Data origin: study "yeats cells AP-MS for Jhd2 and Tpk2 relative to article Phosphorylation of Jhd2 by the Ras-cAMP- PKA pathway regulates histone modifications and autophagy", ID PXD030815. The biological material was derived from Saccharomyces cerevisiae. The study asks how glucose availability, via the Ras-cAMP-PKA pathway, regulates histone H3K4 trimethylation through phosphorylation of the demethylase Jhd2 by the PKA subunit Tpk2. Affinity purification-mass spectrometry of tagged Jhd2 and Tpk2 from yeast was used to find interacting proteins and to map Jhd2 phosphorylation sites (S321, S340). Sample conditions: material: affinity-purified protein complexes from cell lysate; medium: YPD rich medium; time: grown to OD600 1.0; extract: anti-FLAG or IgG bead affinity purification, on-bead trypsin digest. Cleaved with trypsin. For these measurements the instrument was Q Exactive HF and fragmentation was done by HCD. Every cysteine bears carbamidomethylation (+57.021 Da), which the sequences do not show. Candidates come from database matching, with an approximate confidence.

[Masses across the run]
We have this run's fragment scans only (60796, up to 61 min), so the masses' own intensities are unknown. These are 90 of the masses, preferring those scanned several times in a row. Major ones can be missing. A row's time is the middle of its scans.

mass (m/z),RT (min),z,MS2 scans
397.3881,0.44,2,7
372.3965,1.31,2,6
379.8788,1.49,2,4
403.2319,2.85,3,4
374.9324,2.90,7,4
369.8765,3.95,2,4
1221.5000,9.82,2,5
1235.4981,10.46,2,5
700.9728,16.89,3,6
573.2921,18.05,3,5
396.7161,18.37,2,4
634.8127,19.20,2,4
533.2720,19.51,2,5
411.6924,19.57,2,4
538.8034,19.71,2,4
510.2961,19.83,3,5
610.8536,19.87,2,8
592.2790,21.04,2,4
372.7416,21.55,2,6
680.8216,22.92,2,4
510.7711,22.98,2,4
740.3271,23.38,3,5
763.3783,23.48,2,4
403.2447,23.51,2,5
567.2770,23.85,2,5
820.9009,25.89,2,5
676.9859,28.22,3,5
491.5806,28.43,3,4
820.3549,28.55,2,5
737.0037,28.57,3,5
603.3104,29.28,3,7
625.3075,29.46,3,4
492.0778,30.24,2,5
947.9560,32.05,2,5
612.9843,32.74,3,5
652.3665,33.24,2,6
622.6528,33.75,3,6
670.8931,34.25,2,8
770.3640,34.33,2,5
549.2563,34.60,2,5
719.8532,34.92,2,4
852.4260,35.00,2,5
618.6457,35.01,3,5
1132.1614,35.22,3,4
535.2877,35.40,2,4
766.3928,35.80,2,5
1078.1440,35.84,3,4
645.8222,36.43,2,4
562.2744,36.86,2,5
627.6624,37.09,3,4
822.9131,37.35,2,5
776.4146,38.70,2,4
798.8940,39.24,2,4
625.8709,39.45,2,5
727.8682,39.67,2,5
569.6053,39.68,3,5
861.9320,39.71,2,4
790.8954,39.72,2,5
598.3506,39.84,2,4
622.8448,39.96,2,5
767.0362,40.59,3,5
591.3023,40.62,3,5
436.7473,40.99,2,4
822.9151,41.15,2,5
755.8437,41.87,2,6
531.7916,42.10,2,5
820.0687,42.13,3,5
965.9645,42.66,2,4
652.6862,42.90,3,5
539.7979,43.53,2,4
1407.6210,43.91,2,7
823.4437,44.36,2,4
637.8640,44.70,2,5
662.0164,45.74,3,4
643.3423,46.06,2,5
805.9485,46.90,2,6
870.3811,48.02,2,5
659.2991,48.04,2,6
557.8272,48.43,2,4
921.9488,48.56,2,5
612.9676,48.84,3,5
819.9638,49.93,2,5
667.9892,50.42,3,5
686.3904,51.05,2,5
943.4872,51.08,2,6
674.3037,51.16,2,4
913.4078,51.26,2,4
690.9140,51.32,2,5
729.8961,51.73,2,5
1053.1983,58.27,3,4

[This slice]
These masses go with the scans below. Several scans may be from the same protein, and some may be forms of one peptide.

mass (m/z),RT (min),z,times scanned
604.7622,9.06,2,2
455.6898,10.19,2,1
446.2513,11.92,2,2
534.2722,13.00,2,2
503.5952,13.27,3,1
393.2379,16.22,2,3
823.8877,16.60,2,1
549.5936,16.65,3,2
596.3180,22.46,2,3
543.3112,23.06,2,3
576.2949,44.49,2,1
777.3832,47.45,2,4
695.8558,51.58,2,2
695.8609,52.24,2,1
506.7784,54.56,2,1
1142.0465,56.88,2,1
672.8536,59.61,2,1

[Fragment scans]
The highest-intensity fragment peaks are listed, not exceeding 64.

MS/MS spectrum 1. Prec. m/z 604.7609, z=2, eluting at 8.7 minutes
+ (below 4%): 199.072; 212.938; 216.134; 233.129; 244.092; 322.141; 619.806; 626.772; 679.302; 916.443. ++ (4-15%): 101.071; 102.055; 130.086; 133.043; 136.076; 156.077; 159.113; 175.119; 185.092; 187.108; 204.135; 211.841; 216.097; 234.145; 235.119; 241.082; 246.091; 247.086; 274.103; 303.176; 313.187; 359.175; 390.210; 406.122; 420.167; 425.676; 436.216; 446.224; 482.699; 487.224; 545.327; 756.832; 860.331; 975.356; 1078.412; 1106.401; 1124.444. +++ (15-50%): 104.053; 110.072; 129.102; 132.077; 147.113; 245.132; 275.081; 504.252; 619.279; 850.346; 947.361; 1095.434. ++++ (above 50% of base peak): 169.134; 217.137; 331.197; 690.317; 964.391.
Identified fragments:
* 175.119 = y1
* 303.176 = y3
* 390.210 = y4
* 504.252 = y5
* 619.279 = y6
* 690.317 = y7
* 850.346 = y8
* 425.676 = y8++
* 964.391 = y9
* 482.699 = y9++
* 1095.434 = y10
* 245.132 = b2
* 359.175 = b3
* 487.224 = y5-NH3
* 947.361 = y9-NH3
* 1078.412 = y10-NH3
* 217.137 = a2
* 216.097 = int. SGA
* 246.091 = int. MN
* 247.086 = int. NC-CO
* 275.081 = int. NC
* 406.122 = int. MNC
* 104.053 = imm. M
* 133.043 = imm. C(cam)
Candidate peptides: {"IMNCADNSGAR": "99%"}

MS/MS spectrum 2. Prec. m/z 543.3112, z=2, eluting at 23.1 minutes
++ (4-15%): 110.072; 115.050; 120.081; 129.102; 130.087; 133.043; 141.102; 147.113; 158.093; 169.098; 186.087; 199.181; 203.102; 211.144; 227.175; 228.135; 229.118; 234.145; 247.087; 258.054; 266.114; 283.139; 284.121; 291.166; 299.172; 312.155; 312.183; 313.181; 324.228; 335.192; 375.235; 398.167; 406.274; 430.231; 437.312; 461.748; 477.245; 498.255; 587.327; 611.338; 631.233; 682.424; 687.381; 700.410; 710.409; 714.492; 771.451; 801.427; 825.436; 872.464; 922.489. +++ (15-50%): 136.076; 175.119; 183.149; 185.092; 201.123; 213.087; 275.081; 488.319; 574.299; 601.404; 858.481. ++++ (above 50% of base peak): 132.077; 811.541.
Identified fragments:
* 175.119 = y1
* 375.235 = y3
* 488.319 = y4
* 601.404 = y5
* 714.492 = y6
* 811.541 = y7
* 406.274 = y7++
* 275.081 = b2
* 158.093 = y1-NH3
* 258.054 = b2-NH3
* 247.087 = a2
* 324.228 = int. PII
* 437.312 = int. PIIL
* 133.043 = imm. C(cam)
Candidate peptides: {"NCPIILVTR": "99%"}

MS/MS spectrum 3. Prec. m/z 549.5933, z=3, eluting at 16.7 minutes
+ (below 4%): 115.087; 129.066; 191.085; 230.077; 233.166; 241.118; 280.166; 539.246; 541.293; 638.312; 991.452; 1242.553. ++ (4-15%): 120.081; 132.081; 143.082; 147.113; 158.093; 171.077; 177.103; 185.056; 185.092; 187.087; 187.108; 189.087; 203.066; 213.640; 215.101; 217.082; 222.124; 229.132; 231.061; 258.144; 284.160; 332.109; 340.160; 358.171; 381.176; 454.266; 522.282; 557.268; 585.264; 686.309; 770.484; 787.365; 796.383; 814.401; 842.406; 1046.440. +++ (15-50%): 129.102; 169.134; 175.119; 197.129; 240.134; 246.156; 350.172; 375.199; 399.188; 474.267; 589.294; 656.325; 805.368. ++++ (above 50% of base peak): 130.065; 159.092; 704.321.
Identified fragments:
* 175.119 = y1
* 246.156 = y2
* 375.199 = y3
* 474.267 = y4
* 589.294 = y5
* 704.321 = y6
* 805.368 = y7
* 991.452 = y8
* 258.144 = b2
* 454.266 = b4
* 541.293 = b5
* 656.325 = b6
* 842.406 = b7
* 158.093 = y1-NH3
* 229.132 = y2-NH3
* 358.171 = y3-NH3
* 686.309 = y6-H2O
* 787.365 = y7-H2O
* 240.134 = b2-H2O
* 241.118 = b2-NH3
* 638.312 = b6-H2O
* 169.134 = int. PV-CO
* 185.056 = int. SD-H2O
* 187.108 = int. VS
* 189.087 = int. TD-CO
* 197.129 = int. PV
* 203.066 = int. SD
* 215.101 = int. DV
* 217.082 = int. TD
* 231.061 = int. DD
* 284.160 = int. PVS
* 332.109 = int. TDD
* 399.188 = int. PVSD
* 585.264 = int. PVSDW
* 159.092 = imm. W
Candidate peptides: {"KEPVSDWTDDVEAR": "99%"}

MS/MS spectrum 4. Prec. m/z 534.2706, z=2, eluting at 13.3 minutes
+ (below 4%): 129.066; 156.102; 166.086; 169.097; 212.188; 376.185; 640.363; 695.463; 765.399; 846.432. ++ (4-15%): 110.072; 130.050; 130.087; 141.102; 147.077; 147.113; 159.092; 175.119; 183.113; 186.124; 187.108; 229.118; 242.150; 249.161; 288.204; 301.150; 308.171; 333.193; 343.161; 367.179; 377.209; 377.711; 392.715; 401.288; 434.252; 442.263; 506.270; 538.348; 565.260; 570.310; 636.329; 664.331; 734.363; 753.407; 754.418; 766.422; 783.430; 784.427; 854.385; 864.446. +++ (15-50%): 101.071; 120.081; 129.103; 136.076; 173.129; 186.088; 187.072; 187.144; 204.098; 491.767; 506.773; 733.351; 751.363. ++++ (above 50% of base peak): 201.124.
Identified fragments:
* 204.098 = y2
* 186.124 = b2
* 301.150 = b3
* 565.260 = b5
* 664.331 = b6
* 751.363 = b7
* 376.185 = b7++
* 864.446 = b8
* 186.088 = y2-H2O
* 187.072 = y2-NH3
* 169.097 = b2-NH3
* 733.351 = b7-H2O
* 367.179 = b7-H2O++
* 846.432 = b8-H2O
* 101.071 = imm. Q
* 136.076 = imm. Y
Candidate peptides: {"KGDTYVSIQG": "99%"}

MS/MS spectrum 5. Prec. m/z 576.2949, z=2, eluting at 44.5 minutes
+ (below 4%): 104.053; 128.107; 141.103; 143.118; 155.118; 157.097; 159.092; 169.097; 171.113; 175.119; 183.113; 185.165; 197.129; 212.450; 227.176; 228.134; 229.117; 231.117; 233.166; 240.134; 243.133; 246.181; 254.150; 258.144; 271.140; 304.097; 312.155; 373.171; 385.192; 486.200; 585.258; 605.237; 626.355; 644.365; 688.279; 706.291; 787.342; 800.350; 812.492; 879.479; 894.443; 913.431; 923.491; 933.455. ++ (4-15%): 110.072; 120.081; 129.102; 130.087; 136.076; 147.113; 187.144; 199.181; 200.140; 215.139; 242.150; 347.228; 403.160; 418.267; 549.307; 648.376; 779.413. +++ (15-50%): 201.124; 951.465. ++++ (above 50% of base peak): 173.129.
Identified fragments:
* 147.113 = y1
* 246.181 = y2
* 347.228 = y3
* 418.267 = y4
* 549.307 = y5
* 648.376 = y6
* 779.413 = y7
* 894.443 = y8
* 951.465 = y9
* 201.124 = b2
* 258.144 = b3
* 373.171 = b4
* 129.102 = y1-H2O
* 130.087 = y1-NH3
* 933.455 = y9-H2O
* 183.113 = b2-H2O
* 240.134 = b3-H2O
* 486.200 = b5-H2O
* 787.342 = b8-H2O
* 173.129 = a2
* 143.118 = int. LG-CO
* 171.113 = int. LG
* 231.117 = int. MV
* 304.097 = int. GDM
* 104.053 = imm. M
Candidate peptides: {"SLGDMVMATVK": "99%"}

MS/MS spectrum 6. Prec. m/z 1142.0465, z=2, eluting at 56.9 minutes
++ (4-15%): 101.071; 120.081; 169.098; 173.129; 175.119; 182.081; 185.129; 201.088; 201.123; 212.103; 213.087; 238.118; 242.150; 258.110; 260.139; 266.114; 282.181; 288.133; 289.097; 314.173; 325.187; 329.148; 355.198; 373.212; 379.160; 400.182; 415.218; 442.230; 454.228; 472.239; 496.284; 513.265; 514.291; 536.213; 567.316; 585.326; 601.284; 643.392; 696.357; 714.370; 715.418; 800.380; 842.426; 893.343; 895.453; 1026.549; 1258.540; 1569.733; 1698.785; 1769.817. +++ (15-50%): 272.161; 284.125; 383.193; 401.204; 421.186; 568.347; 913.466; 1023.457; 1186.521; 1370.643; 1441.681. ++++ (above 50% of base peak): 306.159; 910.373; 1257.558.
Identified fragments:
* 175.119 = y1
* 306.159 = y2
* 421.186 = y3
* 536.213 = y4
* 910.373 = y7
* 1023.457 = y8
* 1186.521 = y9
* 1257.558 = y10
* 1370.643 = y11
* 1441.681 = y12
* 1569.733 = y13
* 1698.785 = y14
* 1769.817 = y15
* 401.204 = b4
* 514.291 = b5
* 585.326 = b6
* 714.370 = b7
* 842.426 = b8
* 913.466 = b9
* 1026.549 = b10
* 893.343 = y7-NH3
* 213.087 = b2-H2O
* 284.125 = b3-H2O
* 383.193 = b4-H2O
* 567.316 = b6-H2O
* 696.357 = b7-H2O
* 895.453 = b9-H2O
* 185.129 = int. IA
* 201.088 = int. AE
* 212.103 = int. PN
* 258.110 = int. EQ
* 272.161 = int. TAV
* 314.173 = int. IAE
* 325.187 = int. LPN
* 329.148 = int. AEQ
* 400.182 = int. AEQA
* 442.230 = int. IAEQ
* 101.071 = imm. Q
Candidate peptides: {"ETAVIAEQAIAYLPNYDDMR": "99%"}

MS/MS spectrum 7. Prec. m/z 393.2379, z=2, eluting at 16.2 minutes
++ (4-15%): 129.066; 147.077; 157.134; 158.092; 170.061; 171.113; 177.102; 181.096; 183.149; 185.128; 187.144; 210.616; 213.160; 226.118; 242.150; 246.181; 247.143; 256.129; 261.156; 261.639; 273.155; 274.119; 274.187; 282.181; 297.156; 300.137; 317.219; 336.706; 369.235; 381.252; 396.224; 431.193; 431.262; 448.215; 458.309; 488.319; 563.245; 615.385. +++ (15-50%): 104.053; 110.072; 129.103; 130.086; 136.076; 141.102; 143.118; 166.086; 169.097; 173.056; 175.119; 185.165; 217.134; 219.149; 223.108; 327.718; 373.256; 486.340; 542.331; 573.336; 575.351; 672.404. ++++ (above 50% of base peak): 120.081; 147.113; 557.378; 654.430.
Identified fragments:
* 175.119 = y1
* 274.187 = y2
* 373.256 = y3
* 486.340 = y4
* 557.378 = y5
* 654.430 = y6
* 327.718 = y6++
* 300.137 = b3
* 158.092 = y1-NH3
* 282.181 = int. PAI
* 381.252 = int. PAIV
* 104.053 = imm. M
Candidate peptides: {"MPAIVVR": "99%"}

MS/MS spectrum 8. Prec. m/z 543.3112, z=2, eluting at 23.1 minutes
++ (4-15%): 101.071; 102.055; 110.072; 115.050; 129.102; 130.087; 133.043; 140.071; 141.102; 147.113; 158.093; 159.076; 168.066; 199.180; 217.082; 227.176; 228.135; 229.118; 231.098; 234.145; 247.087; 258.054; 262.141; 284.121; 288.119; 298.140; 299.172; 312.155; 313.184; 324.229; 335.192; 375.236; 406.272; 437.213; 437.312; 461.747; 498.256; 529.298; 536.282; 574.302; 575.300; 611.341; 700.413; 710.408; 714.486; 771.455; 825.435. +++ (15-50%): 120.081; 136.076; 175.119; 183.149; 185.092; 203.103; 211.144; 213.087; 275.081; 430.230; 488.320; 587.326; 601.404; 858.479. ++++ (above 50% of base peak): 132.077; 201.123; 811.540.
Same precursor as scan 2 and at about the same time. Shared peaks include scan 2's b2, y1, y3, y4, y5, y6, y7 and y7++.
Identified fragments:
* 175.119 = y1
* 375.236 = y3
* 488.320 = y4
* 601.404 = y5
* 714.486 = y6
* 811.540 = y7
* 406.272 = y7++
* 275.081 = b2
* 158.093 = y1-NH3
* 258.054 = b2-NH3
* 247.087 = a2
* 324.229 = int. PII
* 437.312 = int. PIIL
* 133.043 = imm. C(cam)
Candidate peptides: {"NCPIILVTR": "99%"}

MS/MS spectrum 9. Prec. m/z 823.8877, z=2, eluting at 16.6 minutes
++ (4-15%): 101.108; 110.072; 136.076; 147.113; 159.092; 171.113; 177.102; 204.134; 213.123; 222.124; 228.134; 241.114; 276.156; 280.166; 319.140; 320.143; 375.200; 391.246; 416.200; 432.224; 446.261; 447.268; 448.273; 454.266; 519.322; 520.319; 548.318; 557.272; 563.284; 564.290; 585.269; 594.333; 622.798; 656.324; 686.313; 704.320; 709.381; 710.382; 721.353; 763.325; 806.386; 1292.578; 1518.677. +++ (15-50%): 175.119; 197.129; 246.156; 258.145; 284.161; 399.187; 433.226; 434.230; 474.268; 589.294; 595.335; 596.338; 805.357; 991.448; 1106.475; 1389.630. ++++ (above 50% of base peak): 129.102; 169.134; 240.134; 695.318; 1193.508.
Same neutral mass as scan 3, in a different charge state and at about the same time. The peaks in common include that scan's b6, y1, y2, y3, y4, y5, y6 and y8.
Identified fragments:
* 175.119 = y1
* 246.156 = y2
* 375.200 = y3
* 474.268 = y4
* 589.294 = y5
* 704.320 = y6
* 991.448 = y8
* 1106.475 = y9
* 1193.508 = y10
* 1292.578 = y11
* 1389.630 = y12
* 695.318 = y12++
* 1518.677 = y13
* 258.145 = b2
* 454.266 = b4
* 656.324 = b6
* 686.313 = y6-H2O
* 240.134 = b2-H2O
* 101.108 = a1
* 169.134 = int. PV-CO
* 197.129 = int. PV
* 284.161 = int. PVS
* 399.187 = int. PVSD
* 585.269 = int. PVSDW
* 159.092 = imm. W
Candidate peptides: {"KEPVSDWTDDVEAR": "99%"}

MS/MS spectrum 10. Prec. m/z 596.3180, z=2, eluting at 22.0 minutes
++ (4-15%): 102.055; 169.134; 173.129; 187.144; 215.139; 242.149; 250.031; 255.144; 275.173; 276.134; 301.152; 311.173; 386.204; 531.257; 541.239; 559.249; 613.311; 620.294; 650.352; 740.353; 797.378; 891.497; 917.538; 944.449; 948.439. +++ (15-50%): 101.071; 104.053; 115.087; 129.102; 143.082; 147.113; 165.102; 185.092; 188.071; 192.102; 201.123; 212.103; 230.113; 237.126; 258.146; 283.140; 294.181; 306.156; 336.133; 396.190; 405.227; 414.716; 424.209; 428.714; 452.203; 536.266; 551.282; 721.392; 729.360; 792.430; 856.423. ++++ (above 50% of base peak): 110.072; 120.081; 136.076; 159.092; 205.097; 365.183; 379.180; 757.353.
Identified fragments:
* 147.113 = y1
* 275.173 = y2
* 551.282 = y4
* 650.352 = y5
* 721.392 = y6
* 792.430 = y7
* 891.497 = y8
* 143.082 = b2
* 230.113 = b3
* 301.152 = b4
* 129.102 = y1-H2O
* 258.146 = y2-NH3
* 386.204 = y3-H2O
* 212.103 = b3-H2O
* 283.140 = b4-H2O
* 115.087 = a2
* 242.149 = int. AVA
* 101.071 = imm. Q
* 102.055 = imm. E
* 120.081 = imm. F
Candidate peptides: {"AASAVAAVFEQK": "90%"}

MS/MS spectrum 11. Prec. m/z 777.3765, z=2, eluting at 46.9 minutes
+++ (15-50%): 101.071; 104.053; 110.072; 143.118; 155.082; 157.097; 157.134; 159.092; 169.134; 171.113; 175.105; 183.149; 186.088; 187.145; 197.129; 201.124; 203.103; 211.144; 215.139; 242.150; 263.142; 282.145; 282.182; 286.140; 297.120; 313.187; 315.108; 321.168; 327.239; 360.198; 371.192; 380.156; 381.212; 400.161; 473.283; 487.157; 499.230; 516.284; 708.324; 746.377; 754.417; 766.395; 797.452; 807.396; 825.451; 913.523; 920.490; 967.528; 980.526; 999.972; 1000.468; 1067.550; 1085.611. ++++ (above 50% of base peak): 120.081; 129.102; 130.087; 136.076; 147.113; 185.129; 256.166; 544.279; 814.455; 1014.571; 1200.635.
Identified fragments: -
Candidate peptides: no confident match

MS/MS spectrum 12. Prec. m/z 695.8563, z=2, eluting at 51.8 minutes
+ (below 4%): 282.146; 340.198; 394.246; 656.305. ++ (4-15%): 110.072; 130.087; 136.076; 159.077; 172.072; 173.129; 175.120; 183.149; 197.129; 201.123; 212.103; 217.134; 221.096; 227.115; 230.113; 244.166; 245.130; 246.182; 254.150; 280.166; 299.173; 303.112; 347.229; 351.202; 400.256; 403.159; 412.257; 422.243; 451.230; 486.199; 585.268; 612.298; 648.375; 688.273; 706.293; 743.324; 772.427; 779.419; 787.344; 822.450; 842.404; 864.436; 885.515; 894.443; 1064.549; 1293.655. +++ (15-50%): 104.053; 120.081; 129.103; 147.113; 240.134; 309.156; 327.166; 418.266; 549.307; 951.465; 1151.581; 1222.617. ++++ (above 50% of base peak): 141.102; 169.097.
Relative to scan 5, the neutral mass is about 239.12 Da heavier. The peaks in common include scan 5's y2, y3, y4, y5, y6, y7, y8 and y9. Moved by the same mass: scan 5's b4 to 612.298 (b7 here).
Identified fragments:
* 147.113 = y1
* 246.182 = y2
* 347.229 = y3
* 418.266 = y4
* 549.307 = y5
* 648.375 = y6
* 779.419 = y7
* 894.443 = y8
* 951.465 = y9
* 1064.549 = y10
* 1151.581 = y11
* 1222.617 = y12
* 1293.655 = y13
* 169.097 = b2
* 240.134 = b3
* 327.166 = b4
* 612.298 = b7
* 842.404 = b9
* 129.103 = y1-H2O
* 130.087 = y1-NH3
* 400.256 = y4-H2O
* 309.156 = b4-H2O
* 422.243 = b5-H2O
* 141.102 = a2
* 299.173 = a4
* 159.077 = int. AS
* 173.129 = int. SL-CO
* 201.123 = int. SL
* 212.103 = int. AAS-H2O
* 230.113 = int. AAS
* 104.053 = imm. M
Candidate peptides: {"PAASLGDMVMATVK": "99%"}

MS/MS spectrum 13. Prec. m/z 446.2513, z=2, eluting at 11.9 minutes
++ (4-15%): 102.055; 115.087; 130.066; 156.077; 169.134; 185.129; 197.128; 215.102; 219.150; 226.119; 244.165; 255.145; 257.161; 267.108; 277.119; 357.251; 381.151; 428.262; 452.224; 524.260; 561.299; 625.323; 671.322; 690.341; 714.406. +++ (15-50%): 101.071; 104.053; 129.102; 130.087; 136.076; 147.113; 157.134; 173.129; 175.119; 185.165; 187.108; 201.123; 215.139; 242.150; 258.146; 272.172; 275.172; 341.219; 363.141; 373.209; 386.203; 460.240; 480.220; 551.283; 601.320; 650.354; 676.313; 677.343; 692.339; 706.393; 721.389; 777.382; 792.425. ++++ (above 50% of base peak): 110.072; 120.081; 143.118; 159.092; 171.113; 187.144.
Against scan 10, the neutral mass is about 300.13 Da lighter. Shared peaks include that scan's y1, y2, y4, y5, y6 and y7.
Identified fragments:
* 147.113 = y1
* 275.172 = y2
* 551.283 = y4
* 650.354 = y5
* 721.389 = y6
* 792.425 = y7
* 171.113 = b2
* 242.150 = b3
* 341.219 = b4
* 129.102 = y1-H2O
* 130.087 = y1-NH3
* 257.161 = y2-H2O
* 258.146 = y2-NH3
* 386.203 = y3-H2O
* 143.118 = a2
* 101.071 = imm. Q
* 102.055 = imm. E
* 120.081 = imm. F
Candidate peptides: {"VAAVFEQK": "99%"}

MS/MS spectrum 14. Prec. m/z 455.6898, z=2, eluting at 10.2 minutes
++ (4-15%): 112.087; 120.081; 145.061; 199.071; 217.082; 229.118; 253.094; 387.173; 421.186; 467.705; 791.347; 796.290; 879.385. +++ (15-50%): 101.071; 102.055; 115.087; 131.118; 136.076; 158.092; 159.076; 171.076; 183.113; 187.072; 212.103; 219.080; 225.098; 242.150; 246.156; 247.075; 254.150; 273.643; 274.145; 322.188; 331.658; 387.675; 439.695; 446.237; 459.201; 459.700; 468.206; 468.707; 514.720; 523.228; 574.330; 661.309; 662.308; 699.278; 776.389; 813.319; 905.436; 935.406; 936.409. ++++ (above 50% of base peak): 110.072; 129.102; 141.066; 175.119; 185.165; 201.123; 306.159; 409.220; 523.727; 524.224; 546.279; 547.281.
Relative to scan 6, the neutral mass is about 1372.71 Da lighter. Shared peaks include scan 6's y1, y2 and y3.
Identified fragments:
* 175.119 = y1
* 306.159 = y2
* 421.186 = y3
* 699.278 = y5
* 813.319 = y6
* 212.103 = b2
* 158.092 = y1-NH3
* 796.290 = y6-NH3
* 112.087 = imm. R-NH3
* 136.076 = imm. Y
Candidate peptides: {"PNYDDMR": "98%"}

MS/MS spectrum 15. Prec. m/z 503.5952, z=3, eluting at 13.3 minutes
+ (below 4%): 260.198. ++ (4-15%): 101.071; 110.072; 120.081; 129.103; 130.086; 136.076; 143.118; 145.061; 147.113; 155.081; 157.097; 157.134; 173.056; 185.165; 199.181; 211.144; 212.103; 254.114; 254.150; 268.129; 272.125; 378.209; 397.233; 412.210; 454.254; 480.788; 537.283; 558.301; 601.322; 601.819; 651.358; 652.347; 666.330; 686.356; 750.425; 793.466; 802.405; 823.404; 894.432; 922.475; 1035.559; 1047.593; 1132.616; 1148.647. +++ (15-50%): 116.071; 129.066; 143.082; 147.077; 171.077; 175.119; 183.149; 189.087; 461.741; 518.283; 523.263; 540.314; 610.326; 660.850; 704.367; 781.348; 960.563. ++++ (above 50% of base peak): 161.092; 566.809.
Identified fragments: -
Candidate peptides: unidentified

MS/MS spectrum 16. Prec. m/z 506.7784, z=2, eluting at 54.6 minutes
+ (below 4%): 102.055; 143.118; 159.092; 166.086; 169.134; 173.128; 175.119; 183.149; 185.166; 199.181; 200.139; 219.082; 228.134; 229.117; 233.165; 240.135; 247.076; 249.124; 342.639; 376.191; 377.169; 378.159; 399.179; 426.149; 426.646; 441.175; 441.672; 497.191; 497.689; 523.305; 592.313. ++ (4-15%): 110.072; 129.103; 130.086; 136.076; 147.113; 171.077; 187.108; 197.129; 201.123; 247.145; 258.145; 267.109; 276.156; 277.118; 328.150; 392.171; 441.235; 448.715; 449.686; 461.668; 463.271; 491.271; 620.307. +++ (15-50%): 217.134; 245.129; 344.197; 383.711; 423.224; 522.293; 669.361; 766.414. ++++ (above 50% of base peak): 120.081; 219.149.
Identified fragments:
* 147.113 = y1
* 276.156 = y2
* 423.224 = y3
* 522.293 = y4
* 669.361 = y5
* 766.414 = y6
* 383.711 = y6++
* 247.145 = b2
* 344.197 = b3
* 129.103 = y1-H2O
* 130.086 = y1-NH3
* 258.145 = y2-H2O
* 219.149 = a2
* 217.134 = int. FP-CO
* 245.129 = int. FP
* 249.124 = int. FE-CO
* 277.118 = int. FE
* 620.307 = int. PFVFE
* 102.055 = imm. E
* 120.081 = imm. F
Candidate peptides: {"VFPFVFEK": "99%"}

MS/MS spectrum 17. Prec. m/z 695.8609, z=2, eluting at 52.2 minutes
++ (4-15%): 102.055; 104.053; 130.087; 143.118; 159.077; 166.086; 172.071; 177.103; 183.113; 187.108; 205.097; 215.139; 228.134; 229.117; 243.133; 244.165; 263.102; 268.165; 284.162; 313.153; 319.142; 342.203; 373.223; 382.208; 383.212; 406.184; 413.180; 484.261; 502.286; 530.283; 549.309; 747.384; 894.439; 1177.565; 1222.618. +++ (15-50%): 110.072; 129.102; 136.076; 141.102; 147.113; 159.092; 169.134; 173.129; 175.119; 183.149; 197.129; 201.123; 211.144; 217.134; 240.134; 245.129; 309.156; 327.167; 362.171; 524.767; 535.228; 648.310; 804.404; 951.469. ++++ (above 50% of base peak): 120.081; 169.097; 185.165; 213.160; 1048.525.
The same precursor as scan 12 and at about the same time. Recurring here: scan 12's b2, b3, b4, y1, y5, y8, y9 and y12.
Identified fragments:
* 147.113 = y1
* 549.309 = y5
* 894.439 = y8
* 951.469 = y9
* 1222.618 = y12
* 169.097 = b2
* 240.134 = b3
* 327.167 = b4
* 129.102 = y1-H2O
* 130.087 = y1-NH3
* 309.156 = b4-H2O
* 141.102 = a2
* 104.053 = imm. M
Candidate peptides: {"PAASLGDMVMATVK": "90%"}

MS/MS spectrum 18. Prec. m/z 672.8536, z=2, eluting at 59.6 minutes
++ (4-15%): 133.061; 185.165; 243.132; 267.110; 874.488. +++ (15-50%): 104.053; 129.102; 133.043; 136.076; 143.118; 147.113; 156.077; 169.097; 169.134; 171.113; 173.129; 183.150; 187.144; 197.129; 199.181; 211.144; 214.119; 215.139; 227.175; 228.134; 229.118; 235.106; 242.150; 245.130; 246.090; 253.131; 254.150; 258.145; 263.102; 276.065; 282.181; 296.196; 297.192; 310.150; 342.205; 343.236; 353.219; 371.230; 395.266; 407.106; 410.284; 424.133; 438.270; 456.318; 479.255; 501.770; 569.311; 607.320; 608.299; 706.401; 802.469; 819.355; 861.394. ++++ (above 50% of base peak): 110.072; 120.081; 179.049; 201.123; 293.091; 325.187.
Identified fragments:
* 179.049 = y1
* 293.091 = y2
* 424.133 = y3
* 861.394 = y8
* 201.123 = b2
* 371.230 = b4
* 276.065 = y2-NH3
* 407.106 = y3-NH3
* 296.196 = b3-H2O
* 353.219 = b4-H2O
* 173.129 = a2
* 343.236 = a4
* 228.134 = int. VGA
* 242.150 = int. GAI
* 254.150 = int. PVG
* 258.145 = int. SLG
* 325.187 = int. PVGA
* 438.270 = int. PVGAI
* 569.311 = int. PVGAIM
* 104.053 = imm. M
* 133.043 = imm. C(cam)
Candidate peptides: {"ISLGLPVGAIMNC": "99%"}

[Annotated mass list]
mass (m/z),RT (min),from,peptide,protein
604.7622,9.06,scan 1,IMNCADNSGAR,RPL23A
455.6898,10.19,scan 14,PNYDDMR,CDC19
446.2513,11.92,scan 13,VAAVFEQK,CDC19
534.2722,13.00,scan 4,KGDTYVSIQG,CDC19
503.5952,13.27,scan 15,unknown,-
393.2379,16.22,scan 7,MPAIVVR,RPL23A
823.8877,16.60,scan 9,KEPVSDWTDDVEAR,CDC19
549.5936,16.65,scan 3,KEPVSDWTDDVEAR,CDC19
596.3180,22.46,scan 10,AASAVAAVFEQK,CDC19
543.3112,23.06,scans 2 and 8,NCPIILVTR,CDC19
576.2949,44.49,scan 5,SLGDMVMATVK,RPL23A
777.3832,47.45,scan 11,unknown,-
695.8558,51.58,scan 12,PAASLGDMVMATVK,RPL23A
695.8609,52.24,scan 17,PAASLGDMVMATVK,RPL23A
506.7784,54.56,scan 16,VFPFVFEK,CDC19
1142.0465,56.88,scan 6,ETAVIAEQAIAYLPNYDDMR,CDC19
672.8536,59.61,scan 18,ISLGLPVGAIMNC,RPL23A

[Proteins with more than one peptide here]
- Scans 1, 5, 7, 12, 17 and 18: 5 peptides of Large ribosomal subunit protein uL14A (RPL23A, P0CX41). These scans cover residues 13-32, 50-63 and 74-80 of its 137 residues.
- Scans 2, 3, 4, 6, 8, 9, 10, 13, 14 and 16: 8 peptides of Pyruvate kinase 1 (CDC19, P00549). These scans cover residues 350-369, 383-394, 417-425, 439-459 and 475-484 of its 500 residues.